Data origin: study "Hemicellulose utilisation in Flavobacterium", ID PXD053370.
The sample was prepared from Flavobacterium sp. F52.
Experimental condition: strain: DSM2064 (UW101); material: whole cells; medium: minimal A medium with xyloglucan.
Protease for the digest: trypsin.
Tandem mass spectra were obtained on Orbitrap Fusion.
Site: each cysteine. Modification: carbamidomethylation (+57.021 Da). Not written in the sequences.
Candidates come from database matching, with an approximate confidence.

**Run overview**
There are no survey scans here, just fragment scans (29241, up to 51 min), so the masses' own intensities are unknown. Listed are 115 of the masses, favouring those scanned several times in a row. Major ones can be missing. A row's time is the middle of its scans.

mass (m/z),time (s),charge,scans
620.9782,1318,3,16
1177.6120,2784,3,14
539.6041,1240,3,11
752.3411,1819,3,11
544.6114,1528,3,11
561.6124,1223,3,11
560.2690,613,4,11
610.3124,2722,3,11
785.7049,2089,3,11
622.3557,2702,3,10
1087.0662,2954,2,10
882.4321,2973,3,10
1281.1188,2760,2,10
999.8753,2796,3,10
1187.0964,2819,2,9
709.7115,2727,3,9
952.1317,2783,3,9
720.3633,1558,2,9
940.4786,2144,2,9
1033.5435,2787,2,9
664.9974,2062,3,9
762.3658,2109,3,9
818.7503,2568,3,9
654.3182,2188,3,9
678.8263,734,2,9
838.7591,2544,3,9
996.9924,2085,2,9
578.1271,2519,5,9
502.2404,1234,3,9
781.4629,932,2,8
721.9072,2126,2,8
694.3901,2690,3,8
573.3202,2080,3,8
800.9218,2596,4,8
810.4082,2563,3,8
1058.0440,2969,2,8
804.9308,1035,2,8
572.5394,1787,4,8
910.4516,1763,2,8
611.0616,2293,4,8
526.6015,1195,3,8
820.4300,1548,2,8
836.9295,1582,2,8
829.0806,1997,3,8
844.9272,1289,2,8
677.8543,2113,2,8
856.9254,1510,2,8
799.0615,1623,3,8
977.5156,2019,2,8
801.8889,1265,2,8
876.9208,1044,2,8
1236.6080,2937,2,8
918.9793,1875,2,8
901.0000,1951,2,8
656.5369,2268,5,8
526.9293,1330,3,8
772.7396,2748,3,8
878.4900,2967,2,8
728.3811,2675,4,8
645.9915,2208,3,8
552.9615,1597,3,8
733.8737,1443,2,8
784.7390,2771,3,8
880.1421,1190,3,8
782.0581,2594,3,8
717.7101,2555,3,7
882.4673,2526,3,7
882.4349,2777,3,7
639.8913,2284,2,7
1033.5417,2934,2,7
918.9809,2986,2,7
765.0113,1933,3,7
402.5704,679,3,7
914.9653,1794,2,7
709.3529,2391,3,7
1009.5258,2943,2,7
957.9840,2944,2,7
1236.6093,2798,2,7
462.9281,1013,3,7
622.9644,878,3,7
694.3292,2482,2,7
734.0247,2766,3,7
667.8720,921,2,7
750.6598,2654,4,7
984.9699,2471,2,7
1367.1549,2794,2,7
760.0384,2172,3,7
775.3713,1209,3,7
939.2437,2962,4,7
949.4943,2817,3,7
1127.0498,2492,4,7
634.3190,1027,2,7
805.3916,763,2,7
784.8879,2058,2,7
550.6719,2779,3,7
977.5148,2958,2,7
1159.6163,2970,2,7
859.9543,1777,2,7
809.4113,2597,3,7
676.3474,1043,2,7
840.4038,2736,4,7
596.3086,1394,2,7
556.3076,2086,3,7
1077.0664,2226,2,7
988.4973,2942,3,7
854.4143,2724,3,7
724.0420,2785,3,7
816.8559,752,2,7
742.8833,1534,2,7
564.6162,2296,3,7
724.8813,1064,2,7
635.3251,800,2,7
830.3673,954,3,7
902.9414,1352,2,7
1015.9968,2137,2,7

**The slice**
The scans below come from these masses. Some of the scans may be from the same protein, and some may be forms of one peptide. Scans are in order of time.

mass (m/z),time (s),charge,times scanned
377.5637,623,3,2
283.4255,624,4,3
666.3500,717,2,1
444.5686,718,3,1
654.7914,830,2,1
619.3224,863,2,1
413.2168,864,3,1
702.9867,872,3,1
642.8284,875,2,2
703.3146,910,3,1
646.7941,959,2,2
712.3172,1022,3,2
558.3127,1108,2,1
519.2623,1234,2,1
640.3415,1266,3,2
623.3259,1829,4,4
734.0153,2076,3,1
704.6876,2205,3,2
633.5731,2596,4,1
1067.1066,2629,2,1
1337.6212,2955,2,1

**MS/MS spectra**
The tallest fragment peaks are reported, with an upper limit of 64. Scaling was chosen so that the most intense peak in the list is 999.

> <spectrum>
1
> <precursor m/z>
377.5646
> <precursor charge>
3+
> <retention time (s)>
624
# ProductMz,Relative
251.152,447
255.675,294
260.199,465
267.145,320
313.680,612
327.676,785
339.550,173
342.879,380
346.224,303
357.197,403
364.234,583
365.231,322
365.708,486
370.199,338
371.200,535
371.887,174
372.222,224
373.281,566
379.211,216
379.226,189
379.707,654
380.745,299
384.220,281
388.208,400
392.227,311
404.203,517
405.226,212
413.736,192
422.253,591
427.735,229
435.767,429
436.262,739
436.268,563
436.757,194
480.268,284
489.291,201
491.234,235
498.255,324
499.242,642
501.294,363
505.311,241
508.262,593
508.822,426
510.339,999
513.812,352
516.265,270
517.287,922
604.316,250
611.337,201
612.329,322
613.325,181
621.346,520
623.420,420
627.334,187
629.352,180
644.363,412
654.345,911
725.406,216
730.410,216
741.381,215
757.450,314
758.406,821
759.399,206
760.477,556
Hits:
  NKQHLHIIK (0.99)
Marked peaks:
m/z 260.20: y2
m/z 373.28: y3
m/z 510.34: y4
m/z 255.68: y4²⁺
m/z 623.42: y5
m/z 760.48: y6
m/z 380.75: y6²⁺
m/z 508.82: y8²⁺
m/z 339.55: y8³⁺
m/z 371.20: b3
m/z 508.26: b4
m/z 621.35: b5
m/z 758.41: b6
m/z 379.71: b6²⁺
m/z 436.26: y7-NH3²⁺
m/z 491.23: b4-NH3
m/z 604.32: b5-NH3
m/z 741.38: b6-NH3
m/z 427.74: b7-NH3²⁺
m/z 480.27: a4
m/z 730.41: a6
m/z 371.89: p-NH3³⁺
m/z 364.23: internal LHI
m/z 379.21: internal QHL
m/z 388.21: internal HLH
m/z 501.29: internal HLHI
m/z 516.27: internal QHLH
m/z 372.22: p-NH3³⁺ 13C

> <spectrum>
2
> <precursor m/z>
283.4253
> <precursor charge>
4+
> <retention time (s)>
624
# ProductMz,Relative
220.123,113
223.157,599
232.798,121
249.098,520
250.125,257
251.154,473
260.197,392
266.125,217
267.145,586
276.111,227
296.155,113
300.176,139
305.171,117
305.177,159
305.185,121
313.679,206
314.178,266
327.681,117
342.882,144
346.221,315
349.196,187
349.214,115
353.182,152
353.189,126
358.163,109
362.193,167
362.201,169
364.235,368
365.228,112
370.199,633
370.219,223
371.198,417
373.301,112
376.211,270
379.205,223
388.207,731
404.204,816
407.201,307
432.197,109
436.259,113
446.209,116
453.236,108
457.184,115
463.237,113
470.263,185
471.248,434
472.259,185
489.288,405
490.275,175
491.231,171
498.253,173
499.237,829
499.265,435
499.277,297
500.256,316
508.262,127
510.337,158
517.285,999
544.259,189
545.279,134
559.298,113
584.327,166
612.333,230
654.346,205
Same neutral mass as scan 1, in a different charge state and at about the same time. The peaks in common include scan 1's b3, b4, y2 and y4.
Hits:
  NKQHLHIIK (0.90)
Marked peaks:
m/z 260.20: y2
m/z 510.34: y4
m/z 371.20: b3
m/z 508.26: b4
m/z 436.26: y7-NH3²⁺
m/z 353.19: b3-H2O
m/z 491.23: b4-NH3

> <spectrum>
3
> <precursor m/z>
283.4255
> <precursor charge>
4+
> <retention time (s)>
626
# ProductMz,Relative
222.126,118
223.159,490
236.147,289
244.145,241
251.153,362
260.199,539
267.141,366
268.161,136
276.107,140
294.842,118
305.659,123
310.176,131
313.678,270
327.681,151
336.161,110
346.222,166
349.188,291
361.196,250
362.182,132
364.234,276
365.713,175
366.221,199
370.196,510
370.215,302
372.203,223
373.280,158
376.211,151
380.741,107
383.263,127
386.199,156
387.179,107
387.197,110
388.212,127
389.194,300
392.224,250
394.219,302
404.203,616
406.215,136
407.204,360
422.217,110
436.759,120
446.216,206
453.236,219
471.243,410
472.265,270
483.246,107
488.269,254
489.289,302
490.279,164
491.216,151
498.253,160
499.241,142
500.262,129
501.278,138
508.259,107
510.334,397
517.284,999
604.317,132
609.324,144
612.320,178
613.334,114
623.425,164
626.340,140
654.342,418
Same precursor as scan 2 and at about the same time. The peaks in common include that scan's b4, y2 and y4.
Hits:
  NKQHLHIIK (0.90)
Marked peaks:
m/z 260.20: y2
m/z 373.28: y3
m/z 510.33: y4
m/z 623.43: y5
m/z 380.74: y6²⁺
m/z 508.26: b4
m/z 604.32: b5-NH3

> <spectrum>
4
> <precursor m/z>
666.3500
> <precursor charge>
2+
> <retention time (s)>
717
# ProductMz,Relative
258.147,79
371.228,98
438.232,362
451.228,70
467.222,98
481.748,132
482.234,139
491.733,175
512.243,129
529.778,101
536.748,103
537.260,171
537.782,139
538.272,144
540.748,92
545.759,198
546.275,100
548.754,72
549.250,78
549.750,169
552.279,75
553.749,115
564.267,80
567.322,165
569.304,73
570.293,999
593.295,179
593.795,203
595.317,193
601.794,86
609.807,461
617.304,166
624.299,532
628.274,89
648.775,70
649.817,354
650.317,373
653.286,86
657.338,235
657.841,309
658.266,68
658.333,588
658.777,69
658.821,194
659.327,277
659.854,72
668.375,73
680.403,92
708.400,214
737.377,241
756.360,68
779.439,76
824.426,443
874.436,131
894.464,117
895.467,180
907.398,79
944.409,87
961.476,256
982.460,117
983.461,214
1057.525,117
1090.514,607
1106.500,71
Hits:
  IKESHIADYQK (0.99)
Marked peaks:
m/z 438.23: y3
m/z 624.30: y5
m/z 737.38: y6
m/z 874.44: y7
m/z 961.48: y8
m/z 1090.51: y9
m/z 545.76: y9²⁺
m/z 609.81: y10²⁺
m/z 371.23: b3
m/z 595.32: b5
m/z 708.40: b6
m/z 779.44: b7
m/z 894.46: b8
m/z 1057.53: b9
m/z 593.30: b10²⁺
m/z 258.15: y2-NH3
m/z 536.75: y9-H2O²⁺
m/z 567.32: a5
m/z 680.40: a6
m/z 657.34: p-H2O²⁺
m/z 657.84: p-NH3²⁺
m/z 467.22: internal ESHI
m/z 482.23: internal KESH
m/z 593.80: b10²⁺ 13C

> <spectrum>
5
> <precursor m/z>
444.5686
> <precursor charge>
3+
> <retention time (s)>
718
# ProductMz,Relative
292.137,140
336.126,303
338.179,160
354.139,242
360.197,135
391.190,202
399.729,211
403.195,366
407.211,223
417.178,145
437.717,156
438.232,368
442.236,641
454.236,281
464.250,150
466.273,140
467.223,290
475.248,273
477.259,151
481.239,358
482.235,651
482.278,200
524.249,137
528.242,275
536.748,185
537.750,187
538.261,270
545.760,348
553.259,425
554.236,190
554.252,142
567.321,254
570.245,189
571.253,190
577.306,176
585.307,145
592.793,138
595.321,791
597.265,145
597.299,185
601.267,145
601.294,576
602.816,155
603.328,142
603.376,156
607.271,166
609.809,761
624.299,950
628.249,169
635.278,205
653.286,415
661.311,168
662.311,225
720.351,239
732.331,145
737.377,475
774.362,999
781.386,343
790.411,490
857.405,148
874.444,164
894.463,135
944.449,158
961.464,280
Same neutral mass as scan 4, at another charge and at about the same time. The peaks in common include scan 4's b8, y3, y5, y6, y7, y8, y9²⁺ and y10²⁺.
Hits:
  IKESHIADYQK (0.99)
Marked peaks:
m/z 438.23: y3
m/z 553.26: y4
m/z 624.30: y5
m/z 737.38: y6
m/z 874.44: y7
m/z 437.72: y7²⁺
m/z 961.46: y8
m/z 481.24: y8²⁺
m/z 545.76: y9²⁺
m/z 609.81: y10²⁺
m/z 595.32: b5
m/z 894.46: b8
m/z 607.27: y5-NH3
m/z 720.35: y6-NH3
m/z 360.20: y6-H2O²⁺
m/z 857.41: y7-NH3
m/z 944.45: y8-NH3
m/z 536.75: y9-H2O²⁺
m/z 601.29: y10-NH3²⁺
m/z 577.31: b5-H2O
m/z 567.32: a5
m/z 336.13: internal ESH-H2O
m/z 338.18: internal SHI
m/z 354.14: internal ESH
m/z 467.22: internal ESHI
m/z 482.24: internal KESH

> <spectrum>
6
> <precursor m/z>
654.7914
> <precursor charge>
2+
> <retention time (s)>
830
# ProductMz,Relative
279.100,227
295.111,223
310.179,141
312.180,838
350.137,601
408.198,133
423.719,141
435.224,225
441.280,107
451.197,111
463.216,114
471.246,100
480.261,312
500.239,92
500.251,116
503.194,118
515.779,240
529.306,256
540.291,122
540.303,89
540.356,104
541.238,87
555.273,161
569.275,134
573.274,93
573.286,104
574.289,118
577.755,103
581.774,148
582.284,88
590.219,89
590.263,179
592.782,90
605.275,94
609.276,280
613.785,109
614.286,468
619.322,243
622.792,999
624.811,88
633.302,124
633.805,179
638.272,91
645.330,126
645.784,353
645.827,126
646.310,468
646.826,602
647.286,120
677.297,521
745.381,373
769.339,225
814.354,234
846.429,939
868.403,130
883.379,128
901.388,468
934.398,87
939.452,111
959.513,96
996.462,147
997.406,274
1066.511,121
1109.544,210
Hits:
  M[+15.9949]FLSHSYDHR (0.99)
From: Dihydrolipoamide acetyltransferase component of pyruvate dehydrogenase complex (odhB, A0AAC9D155, Flavobacterium anhuiense)
Marked peaks:
m/z 312.18: y2
m/z 590.26: y4
m/z 677.30: y5
m/z 814.35: y6
m/z 901.39: y7
m/z 451.20: y7²⁺
m/z 295.11: b2
m/z 408.20: b3
m/z 997.41: b8
m/z 883.38: y7-H2O
m/z 996.46: y8-H2O
m/z 622.79: p-CH4SO²⁺
m/z 645.78: p-H2O²⁺
Likely co-fragmented peptide: AKLQVENSEYK (2+, m/z 654.84): b4 441.28, y6 769.34, y7 868.40, y9 1109.54

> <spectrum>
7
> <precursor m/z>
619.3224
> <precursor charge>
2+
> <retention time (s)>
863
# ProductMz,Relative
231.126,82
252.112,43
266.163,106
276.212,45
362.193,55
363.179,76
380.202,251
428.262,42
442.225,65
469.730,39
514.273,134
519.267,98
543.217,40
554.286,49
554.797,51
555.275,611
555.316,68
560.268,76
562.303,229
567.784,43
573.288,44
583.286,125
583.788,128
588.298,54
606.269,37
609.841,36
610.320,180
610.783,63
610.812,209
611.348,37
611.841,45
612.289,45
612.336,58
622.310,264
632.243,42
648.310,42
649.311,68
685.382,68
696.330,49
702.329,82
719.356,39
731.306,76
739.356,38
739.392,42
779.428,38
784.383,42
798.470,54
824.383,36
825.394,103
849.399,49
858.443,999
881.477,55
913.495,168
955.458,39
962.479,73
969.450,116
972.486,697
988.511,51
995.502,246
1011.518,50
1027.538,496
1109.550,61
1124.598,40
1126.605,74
Hits:
  KHNPIEGTWR (0.99)
Marked peaks:
m/z 519.27: y4
m/z 648.31: y5
m/z 858.44: y7
m/z 972.49: y8
m/z 1109.55: y9
m/z 555.28: y9²⁺
m/z 266.16: b2
m/z 380.20: b3
m/z 955.46: y8-NH3
m/z 362.19: b3-H2O
m/z 363.18: b3-NH3
m/z 610.32: p-H2O²⁺
m/z 610.81: p-NH3²⁺

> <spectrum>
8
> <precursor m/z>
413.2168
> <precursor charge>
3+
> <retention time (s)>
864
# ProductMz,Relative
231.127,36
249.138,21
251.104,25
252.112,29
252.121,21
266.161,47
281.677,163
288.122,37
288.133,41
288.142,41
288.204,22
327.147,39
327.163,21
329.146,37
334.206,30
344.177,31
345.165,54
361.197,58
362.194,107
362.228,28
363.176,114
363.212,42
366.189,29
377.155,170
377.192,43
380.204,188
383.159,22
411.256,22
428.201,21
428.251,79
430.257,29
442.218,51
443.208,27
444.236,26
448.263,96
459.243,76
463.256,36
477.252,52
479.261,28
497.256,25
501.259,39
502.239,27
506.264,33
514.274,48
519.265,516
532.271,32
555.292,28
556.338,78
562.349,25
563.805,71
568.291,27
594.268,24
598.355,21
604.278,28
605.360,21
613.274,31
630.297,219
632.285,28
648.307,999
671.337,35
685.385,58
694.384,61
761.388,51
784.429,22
The same neutral mass as scan 7, at another charge and at about the same time. Shared peaks include scan 7's b2, b3, y4 and y5.
Hits:
  KHNPIEGTWR (0.99)
Marked peaks:
m/z 361.20: y2
m/z 519.27: y4
m/z 648.31: y5
m/z 761.39: y6
m/z 266.16: b2
m/z 380.20: b3
m/z 477.25: b4
m/z 532.27: b9²⁺
m/z 344.18: y2-NH3
m/z 444.24: y3-H2O
m/z 501.26: y4-H2O
m/z 502.24: y4-NH3
m/z 630.30: y5-H2O
m/z 249.14: b2-NH3
m/z 362.19: b3-H2O
m/z 363.18: b3-NH3
m/z 459.24: b4-H2O
m/z 288.13: internal TW

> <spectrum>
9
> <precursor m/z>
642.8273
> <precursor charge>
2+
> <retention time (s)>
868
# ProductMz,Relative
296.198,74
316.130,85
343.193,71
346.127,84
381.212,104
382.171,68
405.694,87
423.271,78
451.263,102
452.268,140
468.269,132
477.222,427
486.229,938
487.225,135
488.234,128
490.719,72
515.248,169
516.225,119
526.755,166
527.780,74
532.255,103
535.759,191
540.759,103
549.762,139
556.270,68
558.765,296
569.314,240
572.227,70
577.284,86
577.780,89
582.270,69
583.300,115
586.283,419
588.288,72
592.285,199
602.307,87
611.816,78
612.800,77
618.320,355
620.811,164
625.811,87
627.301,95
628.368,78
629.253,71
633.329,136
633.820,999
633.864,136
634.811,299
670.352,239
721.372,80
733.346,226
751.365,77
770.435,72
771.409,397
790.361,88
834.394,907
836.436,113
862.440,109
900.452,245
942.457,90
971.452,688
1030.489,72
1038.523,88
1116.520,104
Hits:
  ITVHTDNESIR (0.99)
Marked peaks:
m/z 618.32: y5
m/z 733.35: y6
m/z 834.39: y7
m/z 971.45: y8
m/z 486.23: y8²⁺
m/z 535.76: y9²⁺
m/z 586.28: y10²⁺
m/z 451.26: b4
m/z 477.22: y8-H2O²⁺
m/z 526.76: y9-H2O²⁺
m/z 577.28: y10-H2O²⁺
m/z 577.78: y10-NH3²⁺
m/z 296.20: b3-H2O
m/z 490.72: b9-NH3²⁺
m/z 423.27: a4
m/z 633.82: p-H2O²⁺

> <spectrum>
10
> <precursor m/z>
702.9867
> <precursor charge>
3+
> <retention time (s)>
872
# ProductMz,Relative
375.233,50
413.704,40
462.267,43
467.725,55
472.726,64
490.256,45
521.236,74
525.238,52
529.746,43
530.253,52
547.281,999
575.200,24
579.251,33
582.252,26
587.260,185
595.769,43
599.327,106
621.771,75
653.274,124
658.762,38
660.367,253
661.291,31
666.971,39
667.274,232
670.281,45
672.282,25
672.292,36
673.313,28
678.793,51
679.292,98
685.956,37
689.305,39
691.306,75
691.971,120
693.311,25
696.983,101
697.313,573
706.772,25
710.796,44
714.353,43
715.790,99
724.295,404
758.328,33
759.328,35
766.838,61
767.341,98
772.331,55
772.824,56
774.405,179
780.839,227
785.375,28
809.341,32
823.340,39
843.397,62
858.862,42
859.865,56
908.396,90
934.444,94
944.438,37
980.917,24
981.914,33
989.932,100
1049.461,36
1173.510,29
Hits:
  KYVAHDETNDCNIGDTVR (0.99)
Marked peaks:
m/z 375.23: y3
m/z 490.26: y4
m/z 547.28: y5
m/z 660.37: y6
m/z 774.41: y7
m/z 934.44: y8
m/z 467.73: y8²⁺
m/z 1049.46: y9
m/z 525.24: y9²⁺
m/z 582.25: y10²⁺
m/z 823.34: y14²⁺
m/z 858.86: y15²⁺
m/z 908.40: y16²⁺
m/z 989.93: y17²⁺
m/z 462.27: b4
m/z 599.33: b5
m/z 714.35: b6
m/z 843.40: b7
m/z 944.44: b8
m/z 472.73: b8²⁺
m/z 529.75: b9²⁺
m/z 1173.51: b10
m/z 587.26: b10²⁺
m/z 667.27: b11²⁺
m/z 724.30: b12²⁺
m/z 780.84: b13²⁺
m/z 809.34: b14²⁺
m/z 530.25: y5-NH3
m/z 980.92: y17-H2O²⁺
m/z 521.24: b9-NH3²⁺
m/z 658.76: b11-NH3²⁺
m/z 715.79: b12-NH3²⁺
m/z 772.33: b13-NH3²⁺
m/z 696.98: p-H2O³⁺

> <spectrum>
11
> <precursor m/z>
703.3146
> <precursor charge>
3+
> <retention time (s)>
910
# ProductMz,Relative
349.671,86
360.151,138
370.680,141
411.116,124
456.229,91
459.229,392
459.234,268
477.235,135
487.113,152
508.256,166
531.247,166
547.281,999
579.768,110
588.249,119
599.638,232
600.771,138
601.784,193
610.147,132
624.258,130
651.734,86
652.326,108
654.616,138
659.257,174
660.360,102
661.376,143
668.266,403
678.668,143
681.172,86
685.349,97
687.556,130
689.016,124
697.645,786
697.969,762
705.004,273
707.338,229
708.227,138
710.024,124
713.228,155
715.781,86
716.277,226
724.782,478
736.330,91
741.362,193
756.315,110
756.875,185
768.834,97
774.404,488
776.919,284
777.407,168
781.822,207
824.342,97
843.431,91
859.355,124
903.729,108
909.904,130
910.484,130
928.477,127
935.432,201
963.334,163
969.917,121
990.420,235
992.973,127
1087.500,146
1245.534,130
Compared with scan 10, the neutral mass is about 0.98 Da heavier. Recurring here: scan 10's y5, y6 and y7. Shifted by that mass, divided by the ion's charge: scan 10's b12²⁺ to 724.78, y15²⁺ to 859.36, y17²⁺ to 990.42.
Hits:
  KYVAHDETN[+0.9840]DCNIGDTVR (0.55)
  KYVAHDETNDCN[+0.9840]IGDTVR (0.10)
Positional isomers that this scan does not fully resolve.
Marked peaks under the best match:
m/z 547.28: y5
m/z 660.36: y6
m/z 774.40: y7
m/z 859.36: y15²⁺
m/z 990.42: y17²⁺
m/z 724.78: b12²⁺
m/z 624.26: y11-H2O²⁺
m/z 659.26: b11-NH3²⁺
m/z 715.78: b12-H2O²⁺
m/z 716.28: b12-NH3²⁺
m/z 697.65: p-NH3³⁺

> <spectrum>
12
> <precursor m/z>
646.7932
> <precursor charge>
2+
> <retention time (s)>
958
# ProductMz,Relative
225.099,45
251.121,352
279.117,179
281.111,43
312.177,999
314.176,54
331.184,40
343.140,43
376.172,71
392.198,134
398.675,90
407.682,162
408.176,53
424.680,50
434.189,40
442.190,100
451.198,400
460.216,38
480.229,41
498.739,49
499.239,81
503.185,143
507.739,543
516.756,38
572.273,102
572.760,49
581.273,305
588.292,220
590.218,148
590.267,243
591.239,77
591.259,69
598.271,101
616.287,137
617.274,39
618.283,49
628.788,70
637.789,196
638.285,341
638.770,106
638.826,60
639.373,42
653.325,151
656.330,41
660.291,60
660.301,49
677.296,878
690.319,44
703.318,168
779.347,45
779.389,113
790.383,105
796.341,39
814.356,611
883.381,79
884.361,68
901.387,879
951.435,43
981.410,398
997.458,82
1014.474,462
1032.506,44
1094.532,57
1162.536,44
Against scan 6, this peptide measures about 16.00 Da lighter. Recurring here: scan 6's y2, y4, y5, y6, y7 and y7²⁺. Shifted by that mass: scan 6's b2 to 279.12, b3 to 392.20, b8 to 981.41.
Hits:
  MFLSHSYDHR (0.99)
From: Dihydrolipoamide acetyltransferase component of pyruvate dehydrogenase complex (odhB, A0AAC9D155, Flavobacterium anhuiense)
Marked peaks:
m/z 312.18: y2
m/z 590.27: y4
m/z 677.30: y5
m/z 814.36: y6
m/z 407.68: y6²⁺
m/z 901.39: y7
m/z 451.20: y7²⁺
m/z 1014.47: y8
m/z 507.74: y8²⁺
m/z 581.27: y9²⁺
m/z 279.12: b2
m/z 392.20: b3
m/z 616.29: b5
m/z 703.32: b6
m/z 981.41: b8
m/z 796.34: y6-H2O
m/z 398.68: y6-H2O²⁺
m/z 883.38: y7-H2O
m/z 884.36: y7-NH3
m/z 442.19: y7-H2O²⁺
m/z 997.46: y8-NH3
m/z 498.74: y8-H2O²⁺
m/z 572.27: y9-H2O²⁺
m/z 572.76: y9-NH3²⁺
m/z 598.27: b5-H2O
m/z 251.12: a2
m/z 588.29: a5
m/z 637.79: p-H2O²⁺
m/z 638.29: p-NH3²⁺
m/z 225.10: internal SH
m/z 503.19: internal HSYD

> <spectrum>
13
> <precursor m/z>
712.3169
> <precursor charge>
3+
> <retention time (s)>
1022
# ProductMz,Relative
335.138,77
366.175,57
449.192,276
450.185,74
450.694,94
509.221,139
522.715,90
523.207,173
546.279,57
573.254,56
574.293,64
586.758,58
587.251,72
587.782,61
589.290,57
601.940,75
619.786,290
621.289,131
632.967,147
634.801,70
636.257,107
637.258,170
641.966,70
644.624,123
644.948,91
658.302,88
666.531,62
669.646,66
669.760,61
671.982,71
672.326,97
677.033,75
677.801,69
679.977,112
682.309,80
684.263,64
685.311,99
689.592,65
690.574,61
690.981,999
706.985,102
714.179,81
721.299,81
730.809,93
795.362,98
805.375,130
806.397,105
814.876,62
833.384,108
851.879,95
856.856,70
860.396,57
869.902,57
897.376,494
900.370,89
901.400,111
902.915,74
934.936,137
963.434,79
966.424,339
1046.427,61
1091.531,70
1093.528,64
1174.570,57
Hits:
  GFEVDKETGKM[+15.9949]PYESMDR (0.85)
From: Protein involved in gliding motility GldM (BB050_00767, A0AAC9CZD7, Flavobacterium anhuiense)
Marked peaks:
m/z 637.26: y5
m/z 897.38: y7
m/z 449.19: y7²⁺
m/z 522.72: y8²⁺
m/z 586.76: y9²⁺
m/z 851.88: y14²⁺
m/z 901.40: y15²⁺
m/z 805.38: b7
m/z 963.43: b9
m/z 1091.53: b10
m/z 546.28: b10²⁺
m/z 619.79: b11²⁺
m/z 721.30: y12-H2O²⁺
m/z 1174.57: b11-CH4SO
m/z 690.98: p-CH4SO³⁺

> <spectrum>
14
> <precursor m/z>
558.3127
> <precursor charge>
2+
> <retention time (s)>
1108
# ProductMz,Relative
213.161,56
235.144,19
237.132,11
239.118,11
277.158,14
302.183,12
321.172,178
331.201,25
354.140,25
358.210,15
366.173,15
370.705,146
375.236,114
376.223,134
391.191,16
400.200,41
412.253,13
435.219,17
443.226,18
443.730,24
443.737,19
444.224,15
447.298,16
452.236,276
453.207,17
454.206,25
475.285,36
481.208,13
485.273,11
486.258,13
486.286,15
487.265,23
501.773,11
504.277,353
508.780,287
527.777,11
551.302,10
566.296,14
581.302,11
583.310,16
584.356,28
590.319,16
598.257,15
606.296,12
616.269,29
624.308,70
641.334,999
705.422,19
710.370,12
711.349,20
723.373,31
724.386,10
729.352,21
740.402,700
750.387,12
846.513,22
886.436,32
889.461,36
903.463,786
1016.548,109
Hits:
  VLYVHESIR (0.99)
From: Aldehyde dehydrogenase (NU08_0214, A0A444W4F7, Flavobacterium anhuiense)
Marked peaks:
m/z 375.24: y3
m/z 504.28: y4
m/z 641.33: y5
m/z 321.17: y5²⁺
m/z 740.40: y6
m/z 370.71: y6²⁺
m/z 903.46: y7
m/z 452.24: y7²⁺
m/z 1016.55: y8
m/z 508.78: y8²⁺
m/z 213.16: b2
m/z 376.22: b3
m/z 475.29: b4
m/z 486.26: y4-H2O
m/z 624.31: y5-NH3
m/z 886.44: y7-NH3
m/z 443.23: y7-H2O²⁺
m/z 443.73: y7-NH3²⁺
m/z 358.21: b3-H2O
m/z 723.37: b6-H2O
m/z 447.30: a4
m/z 237.13: internal VH
m/z 354.14: internal HES
m/z 400.20: internal YVH
m/z 453.21: internal VHES

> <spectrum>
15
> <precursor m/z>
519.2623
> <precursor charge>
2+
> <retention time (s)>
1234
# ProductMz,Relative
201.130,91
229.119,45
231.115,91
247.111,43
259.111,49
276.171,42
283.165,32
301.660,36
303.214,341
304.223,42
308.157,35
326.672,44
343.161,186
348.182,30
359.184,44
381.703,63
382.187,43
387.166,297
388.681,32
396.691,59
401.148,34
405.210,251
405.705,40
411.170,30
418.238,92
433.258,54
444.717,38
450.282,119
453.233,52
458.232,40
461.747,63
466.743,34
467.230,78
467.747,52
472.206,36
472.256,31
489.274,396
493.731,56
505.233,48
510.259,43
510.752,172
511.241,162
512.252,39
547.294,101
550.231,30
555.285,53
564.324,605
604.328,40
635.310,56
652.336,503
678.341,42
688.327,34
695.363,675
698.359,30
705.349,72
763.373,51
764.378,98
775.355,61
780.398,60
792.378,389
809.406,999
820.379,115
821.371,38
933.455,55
Hits:
  DLNMNFKR (0.99)
Marked peaks:
m/z 303.21: y2
m/z 450.28: y3
m/z 564.32: y4
m/z 695.36: y5
m/z 348.18: y5²⁺
m/z 809.41: y6
m/z 405.21: y6²⁺
m/z 461.75: y7²⁺
m/z 229.12: b2
m/z 343.16: b3
m/z 433.26: y3-NH3
m/z 547.29: y4-NH3
m/z 678.34: y5-NH3
m/z 792.38: y6-NH3
m/z 396.69: y6-NH3²⁺
m/z 453.23: y7-NH3²⁺
m/z 510.26: p-H2O²⁺
m/z 510.75: p-NH3²⁺
m/z 276.17: internal FK

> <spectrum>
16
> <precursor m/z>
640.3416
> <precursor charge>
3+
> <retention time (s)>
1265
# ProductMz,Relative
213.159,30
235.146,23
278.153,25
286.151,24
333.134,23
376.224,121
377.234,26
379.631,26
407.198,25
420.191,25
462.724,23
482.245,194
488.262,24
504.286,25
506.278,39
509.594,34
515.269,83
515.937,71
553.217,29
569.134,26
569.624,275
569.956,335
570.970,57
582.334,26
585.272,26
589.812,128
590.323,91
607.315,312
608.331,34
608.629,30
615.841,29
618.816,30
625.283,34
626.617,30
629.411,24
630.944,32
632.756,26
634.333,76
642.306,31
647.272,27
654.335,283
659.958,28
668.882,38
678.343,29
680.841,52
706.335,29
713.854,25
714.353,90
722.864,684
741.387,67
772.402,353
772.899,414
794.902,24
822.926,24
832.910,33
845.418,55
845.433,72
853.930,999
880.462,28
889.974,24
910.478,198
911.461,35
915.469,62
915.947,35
Relative to scan 14, the neutral mass is about 803.39 Da heavier. Shared peaks include that scan's b2 and b3. Shifted by that mass, divided by the ion's charge: scan 14's y5²⁺ to 722.86 (y11²⁺ here), y6²⁺ to 772.40 (y12²⁺ here), y7²⁺ to 853.93 (y13²⁺ here), y8²⁺ to 910.48 (y14²⁺ here).
Hits:
  VLYVHESIREEFNKR (0.99)
From: Aldehyde dehydrogenase (NU08_0214, A0A444W4F7, Flavobacterium anhuiense)
Marked peaks:
m/z 589.81: y9²⁺
m/z 654.34: y10²⁺
m/z 722.86: y11²⁺
m/z 772.40: y12²⁺
m/z 515.27: y12³⁺
m/z 853.93: y13²⁺
m/z 569.62: y13³⁺
m/z 910.48: y14²⁺
m/z 607.32: y14³⁺
m/z 213.16: b2
m/z 376.22: b3
m/z 741.39: b6
m/z 678.34: b11²⁺
m/z 713.85: y11-H2O²⁺
m/z 714.35: y11-NH3²⁺
m/z 845.42: y13-NH3²⁺
m/z 634.33: p-H2O³⁺
m/z 286.15: internal RE
m/z 569.96: y13³⁺ 13C
m/z 772.90: y12²⁺ 13C

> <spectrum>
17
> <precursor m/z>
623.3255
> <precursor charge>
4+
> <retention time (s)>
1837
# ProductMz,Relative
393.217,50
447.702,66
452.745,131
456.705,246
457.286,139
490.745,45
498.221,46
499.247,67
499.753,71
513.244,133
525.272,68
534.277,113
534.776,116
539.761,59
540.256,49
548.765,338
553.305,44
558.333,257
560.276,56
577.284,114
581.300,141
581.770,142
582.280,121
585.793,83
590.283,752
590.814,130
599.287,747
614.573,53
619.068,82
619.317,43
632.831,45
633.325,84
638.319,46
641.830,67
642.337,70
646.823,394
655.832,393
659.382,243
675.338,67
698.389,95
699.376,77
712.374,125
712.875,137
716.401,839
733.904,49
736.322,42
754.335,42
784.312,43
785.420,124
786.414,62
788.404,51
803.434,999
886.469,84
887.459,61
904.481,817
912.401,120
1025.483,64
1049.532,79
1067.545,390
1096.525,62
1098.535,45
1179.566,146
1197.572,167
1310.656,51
Hits:
  KDSIHTDDLATIIYTSGTTGRPK (0.99)
Marked peaks:
m/z 457.29: y4
m/z 558.33: y5
m/z 659.38: y6
m/z 716.40: y7
m/z 803.43: y8
m/z 904.48: y9
m/z 452.75: y9²⁺
m/z 1067.55: y10
m/z 534.28: y10²⁺
m/z 590.81: y11²⁺
m/z 581.30: b5
m/z 912.40: b8
m/z 456.71: b8²⁺
m/z 1025.48: b9
m/z 513.24: b9²⁺
m/z 1096.53: b10
m/z 548.77: b10²⁺
m/z 1197.57: b11
m/z 599.29: b11²⁺
m/z 1310.66: b12
m/z 655.83: b12²⁺
m/z 712.37: b13²⁺
m/z 698.39: y7-H2O
m/z 699.38: y7-NH3
m/z 785.42: y8-H2O
m/z 786.41: y8-NH3
m/z 393.22: y8-H2O²⁺
m/z 886.47: y9-H2O
m/z 887.46: y9-NH3
m/z 1049.53: y10-H2O
m/z 525.27: y10-H2O²⁺
m/z 447.70: b8-H2O²⁺
m/z 539.76: b10-H2O²⁺
m/z 540.26: b10-NH3²⁺
m/z 1179.57: b11-H2O
m/z 590.28: b11-H2O²⁺
m/z 646.82: b12-H2O²⁺
m/z 553.31: a5
m/z 619.07: p-NH3⁴⁺
m/z 534.78: y10²⁺ 13C
m/z 619.32: p-NH3⁴⁺ 13C
m/z 712.88: b13²⁺ 13C

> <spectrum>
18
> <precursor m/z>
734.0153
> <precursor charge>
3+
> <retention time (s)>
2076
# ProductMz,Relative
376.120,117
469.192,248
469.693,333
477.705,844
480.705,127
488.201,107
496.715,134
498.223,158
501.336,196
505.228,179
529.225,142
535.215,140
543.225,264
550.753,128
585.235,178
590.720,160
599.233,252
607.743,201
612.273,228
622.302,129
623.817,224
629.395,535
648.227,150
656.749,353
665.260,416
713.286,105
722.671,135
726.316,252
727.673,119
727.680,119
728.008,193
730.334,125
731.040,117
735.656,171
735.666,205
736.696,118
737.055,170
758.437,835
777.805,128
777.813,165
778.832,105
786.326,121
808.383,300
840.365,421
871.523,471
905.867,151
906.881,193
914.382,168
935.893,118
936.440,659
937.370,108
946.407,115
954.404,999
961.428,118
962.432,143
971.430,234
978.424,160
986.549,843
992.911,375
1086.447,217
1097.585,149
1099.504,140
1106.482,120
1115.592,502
Hits:
  YRYENNNMEDLEQQLIK (0.99)
Marked peaks:
m/z 501.34: y4
m/z 629.40: y5
m/z 758.44: y6
m/z 871.52: y7
m/z 986.55: y8
m/z 1115.59: y9
m/z 623.82: y10²⁺
m/z 612.27: b4
m/z 726.32: b5
m/z 840.37: b6
m/z 954.40: b7
m/z 477.71: b7²⁺
m/z 543.23: b8²⁺
m/z 607.74: b9²⁺
m/z 665.26: b10²⁺
m/z 786.33: b12²⁺
m/z 914.38: b14²⁺
m/z 1097.59: y9-H2O
m/z 937.37: b7-NH3
m/z 469.19: b7-NH3²⁺
m/z 599.23: b9-NH3²⁺
m/z 656.75: b10-NH3²⁺
m/z 713.29: b11-NH3²⁺
m/z 777.81: b12-NH3²⁺
m/z 905.87: b14-NH3²⁺
m/z 728.01: p-H2O³⁺

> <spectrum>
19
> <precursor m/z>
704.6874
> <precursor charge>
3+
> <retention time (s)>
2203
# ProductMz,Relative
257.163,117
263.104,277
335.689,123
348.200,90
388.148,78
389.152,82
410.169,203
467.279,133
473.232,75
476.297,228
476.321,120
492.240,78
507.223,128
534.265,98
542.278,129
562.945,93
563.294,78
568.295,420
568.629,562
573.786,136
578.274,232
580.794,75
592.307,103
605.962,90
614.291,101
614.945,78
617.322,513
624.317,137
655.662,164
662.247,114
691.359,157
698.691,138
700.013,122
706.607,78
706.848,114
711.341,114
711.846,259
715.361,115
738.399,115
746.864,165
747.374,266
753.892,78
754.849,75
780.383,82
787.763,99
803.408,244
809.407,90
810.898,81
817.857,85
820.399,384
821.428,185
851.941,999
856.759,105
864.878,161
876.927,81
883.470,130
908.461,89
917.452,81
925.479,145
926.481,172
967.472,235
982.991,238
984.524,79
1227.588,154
Hits:
  FDFPIHKPYFELSESQK (0.99)
Marked peaks:
m/z 578.27: y5
m/z 691.36: y6
m/z 820.40: y7
m/z 967.47: y8
m/z 1227.59: y10
m/z 614.29: y10²⁺
m/z 746.86: y12²⁺
m/z 803.41: y13²⁺
m/z 851.94: y14²⁺
m/z 568.30: y14³⁺
m/z 925.48: y15²⁺
m/z 617.32: y15³⁺
m/z 982.99: y16²⁺
m/z 655.66: y16³⁺
m/z 263.10: b2
m/z 410.17: b3
m/z 507.22: b4
m/z 711.34: b11²⁺
m/z 473.23: y4-H2O
m/z 698.69: p-H2O³⁺
m/z 348.20: internal PIH
m/z 476.30: internal PIHK
m/z 568.63: y14³⁺ 13C

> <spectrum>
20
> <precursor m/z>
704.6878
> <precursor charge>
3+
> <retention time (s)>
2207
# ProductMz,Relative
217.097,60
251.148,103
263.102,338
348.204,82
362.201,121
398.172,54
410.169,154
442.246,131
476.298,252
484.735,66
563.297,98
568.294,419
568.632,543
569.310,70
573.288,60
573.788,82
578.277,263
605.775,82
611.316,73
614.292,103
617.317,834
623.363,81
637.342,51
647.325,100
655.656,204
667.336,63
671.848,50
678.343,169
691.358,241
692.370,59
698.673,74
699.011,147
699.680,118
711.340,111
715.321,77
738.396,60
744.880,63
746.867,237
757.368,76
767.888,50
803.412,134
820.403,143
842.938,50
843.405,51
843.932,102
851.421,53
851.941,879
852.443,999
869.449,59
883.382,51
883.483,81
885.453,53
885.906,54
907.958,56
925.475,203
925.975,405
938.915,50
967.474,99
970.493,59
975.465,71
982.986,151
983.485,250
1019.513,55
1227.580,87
The same precursor as scan 19 and at about the same time. Recurring here: that scan's y12²⁺, y13²⁺, y14²⁺, y14³⁺, y15²⁺, y15³⁺, y16²⁺ and y16³⁺.
Hits:
  FDFPIHKPYFELSESQK (0.99)
Marked peaks:
m/z 362.20: y3
m/z 578.28: y5
m/z 691.36: y6
m/z 820.40: y7
m/z 967.47: y8
m/z 1227.58: y10
m/z 614.29: y10²⁺
m/z 678.34: y11²⁺
m/z 746.87: y12²⁺
m/z 803.41: y13²⁺
m/z 851.94: y14²⁺
m/z 568.29: y14³⁺
m/z 925.48: y15²⁺
m/z 617.32: y15³⁺
m/z 982.99: y16²⁺
m/z 655.66: y16³⁺
m/z 263.10: b2
m/z 410.17: b3
m/z 757.37: b6
m/z 885.45: b7
m/z 573.29: b9²⁺
m/z 711.34: b11²⁺
m/z 767.89: b12²⁺
m/z 983.49: b16²⁺
m/z 605.78: y10-NH3²⁺
m/z 842.94: y14-H2O²⁺
m/z 698.67: p-H2O³⁺
m/z 699.01: p-NH3³⁺
m/z 251.15: internal IH
m/z 348.20: internal PIH
m/z 476.30: internal PIHK
m/z 568.63: y14³⁺ 13C
m/z 573.79: b9²⁺ 13C
m/z 852.44: y14²⁺ 13C
m/z 925.98: y15²⁺ 13C

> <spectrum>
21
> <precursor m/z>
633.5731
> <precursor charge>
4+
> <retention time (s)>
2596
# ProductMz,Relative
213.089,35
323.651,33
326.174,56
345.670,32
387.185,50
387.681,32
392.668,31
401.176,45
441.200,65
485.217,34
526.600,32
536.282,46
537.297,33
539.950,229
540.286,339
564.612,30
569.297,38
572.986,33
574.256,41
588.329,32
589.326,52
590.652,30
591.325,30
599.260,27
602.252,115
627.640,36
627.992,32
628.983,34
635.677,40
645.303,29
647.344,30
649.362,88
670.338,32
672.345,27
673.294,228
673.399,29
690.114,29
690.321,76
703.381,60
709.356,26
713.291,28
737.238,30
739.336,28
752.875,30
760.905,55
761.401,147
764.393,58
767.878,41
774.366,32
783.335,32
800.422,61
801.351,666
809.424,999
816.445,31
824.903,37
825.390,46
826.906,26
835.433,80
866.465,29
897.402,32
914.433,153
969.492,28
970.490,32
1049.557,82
Hits:
  TTHDFAQIPDIDKTLADLFNQK (0.99)
Marked peaks:
m/z 536.28: y4
m/z 649.36: y5
m/z 764.39: y6
m/z 835.43: y7
m/z 1049.56: y9
m/z 589.33: y10²⁺
m/z 703.38: y12²⁺
m/z 760.91: y13²⁺
m/z 809.42: y14²⁺
m/z 539.95: y14³⁺
m/z 602.25: b5
m/z 673.29: b6
m/z 801.35: b7
m/z 401.18: b7²⁺
m/z 914.43: b8
m/z 800.42: y14-H2O²⁺
m/z 783.34: b7-H2O
m/z 392.67: b7-NH3²⁺
m/z 897.40: b8-NH3
m/z 574.26: a5
m/z 670.34: internal PDIDKT
m/z 540.29: y14³⁺ 13C

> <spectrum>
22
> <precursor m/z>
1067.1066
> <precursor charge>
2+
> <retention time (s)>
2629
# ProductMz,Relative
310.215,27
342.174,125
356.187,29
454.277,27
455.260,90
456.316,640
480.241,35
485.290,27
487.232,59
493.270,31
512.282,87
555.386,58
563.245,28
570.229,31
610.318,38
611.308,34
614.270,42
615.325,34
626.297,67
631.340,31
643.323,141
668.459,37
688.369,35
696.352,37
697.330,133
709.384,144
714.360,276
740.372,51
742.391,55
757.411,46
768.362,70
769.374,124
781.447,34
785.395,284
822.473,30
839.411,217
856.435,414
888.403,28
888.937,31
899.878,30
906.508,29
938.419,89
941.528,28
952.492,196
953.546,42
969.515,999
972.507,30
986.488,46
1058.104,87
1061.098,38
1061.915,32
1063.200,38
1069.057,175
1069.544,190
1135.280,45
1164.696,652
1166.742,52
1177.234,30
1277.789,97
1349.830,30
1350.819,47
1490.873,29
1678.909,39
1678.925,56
Hits:
  NINLGMAAALPN[+0.9840]GNLIVPVIK (0.75)
  NINLGMAAALPNGN[+0.9840]LIVPVIK (0.20)
Positional isomers that this scan does not fully resolve.
From: Dihydrolipoamide acetyltransferase component of pyruvate dehydrogenase complex (odhB, A0AAC9D155, Flavobacterium anhuiense)
Marked peaks under the best match:
m/z 456.32: y4
m/z 555.39: y5
m/z 668.46: y6
m/z 1164.70: y11
m/z 1277.79: y12
m/z 1490.87: y15
m/z 1678.93: y17
m/z 953.55: y19²⁺
m/z 342.17: b3
m/z 455.26: b4
m/z 512.28: b5
m/z 643.32: b6
m/z 714.36: b7
m/z 785.40: b8
m/z 856.44: b9
m/z 969.52: b10
m/z 626.30: b6-NH3
m/z 696.35: b7-H2O
m/z 697.33: b7-NH3
m/z 768.36: b8-NH3
m/z 839.41: b9-NH3
m/z 952.49: b10-NH3
m/z 615.33: a6
m/z 1058.10: p-H2O²⁺
m/z 610.32: internal PN[+0.9840]GNLI

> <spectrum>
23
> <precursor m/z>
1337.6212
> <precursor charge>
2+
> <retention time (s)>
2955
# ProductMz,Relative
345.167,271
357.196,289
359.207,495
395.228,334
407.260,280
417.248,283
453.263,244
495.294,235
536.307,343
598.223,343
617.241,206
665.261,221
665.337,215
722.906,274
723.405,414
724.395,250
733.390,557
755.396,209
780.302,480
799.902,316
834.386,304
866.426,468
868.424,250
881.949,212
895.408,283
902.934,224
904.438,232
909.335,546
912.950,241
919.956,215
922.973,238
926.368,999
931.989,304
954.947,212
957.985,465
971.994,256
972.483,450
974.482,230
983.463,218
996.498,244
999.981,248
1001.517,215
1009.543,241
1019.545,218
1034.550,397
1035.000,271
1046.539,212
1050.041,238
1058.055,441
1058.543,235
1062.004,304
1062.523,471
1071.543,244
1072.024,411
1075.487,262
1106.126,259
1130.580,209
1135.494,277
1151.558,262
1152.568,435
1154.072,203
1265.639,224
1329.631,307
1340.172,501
Hits:
  ENEWGYFPSVSGGWIVSNEEFLK (0.90)
Marked peaks:
m/z 407.26: y3
m/z 536.31: y4
m/z 665.34: y5
m/z 866.43: y7
m/z 1058.54: y19²⁺
m/z 1151.56: y20²⁺
m/z 926.37: b7
m/z 598.22: b5-H2O
m/z 909.34: b7-NH3

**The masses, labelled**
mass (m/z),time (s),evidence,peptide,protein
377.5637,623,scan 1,NKQHLHIIK,-
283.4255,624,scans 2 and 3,NKQHLHIIK,-
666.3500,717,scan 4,IKESHIADYQK,-
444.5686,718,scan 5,IKESHIADYQK,-
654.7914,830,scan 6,M[+15.9949]FLSHSYDHR,odhB
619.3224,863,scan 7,KHNPIEGTWR,-
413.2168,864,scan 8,KHNPIEGTWR,-
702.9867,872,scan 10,KYVAHDETNDCNIGDTVR,-
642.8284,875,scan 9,ITVHTDNESIR,-
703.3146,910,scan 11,KYVAHDETN[+0.9840]DCNIGDTVR (uncertain),-
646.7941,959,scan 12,MFLSHSYDHR,odhB
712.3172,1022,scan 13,GFEVDKETGKM[+15.9949]PYESMDR,Protein involved in gliding motility GldM (A0AAC9CZD7)
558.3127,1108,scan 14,VLYVHESIR,Aldehyde dehydrogenase (A0A444W4F7)
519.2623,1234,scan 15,DLNMNFKR,-
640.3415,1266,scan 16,VLYVHESIREEFNKR,Aldehyde dehydrogenase (A0A444W4F7)
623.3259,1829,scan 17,KDSIHTDDLATIIYTSGTTGRPK,-
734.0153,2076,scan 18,YRYENNNMEDLEQQLIK,-
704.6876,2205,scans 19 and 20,FDFPIHKPYFELSESQK,-
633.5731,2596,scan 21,TTHDFAQIPDIDKTLADLFNQK,-
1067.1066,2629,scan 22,NINLGMAAALPN[+0.9840]GNLIVPVIK (site uncertain),odhB
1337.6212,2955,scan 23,ENEWGYFPSVSGGWIVSNEEFLK,-

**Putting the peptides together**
- Scans 6, 12 and 22: 2 peptides of Dihydrolipoamide acetyltransferase component of pyruvate dehydrogenase complex (odhB, A0AAC9D155, Flavobacterium anhuiense). These scans cover residues 309-329 and 416-425 of its 452 residues.
- Scans 14 and 16: 2 peptides of Aldehyde dehydrogenase (NU08_0214, A0A444W4F7, Flavobacterium anhuiense). These scans cover residues 310-324 of its 526 residues.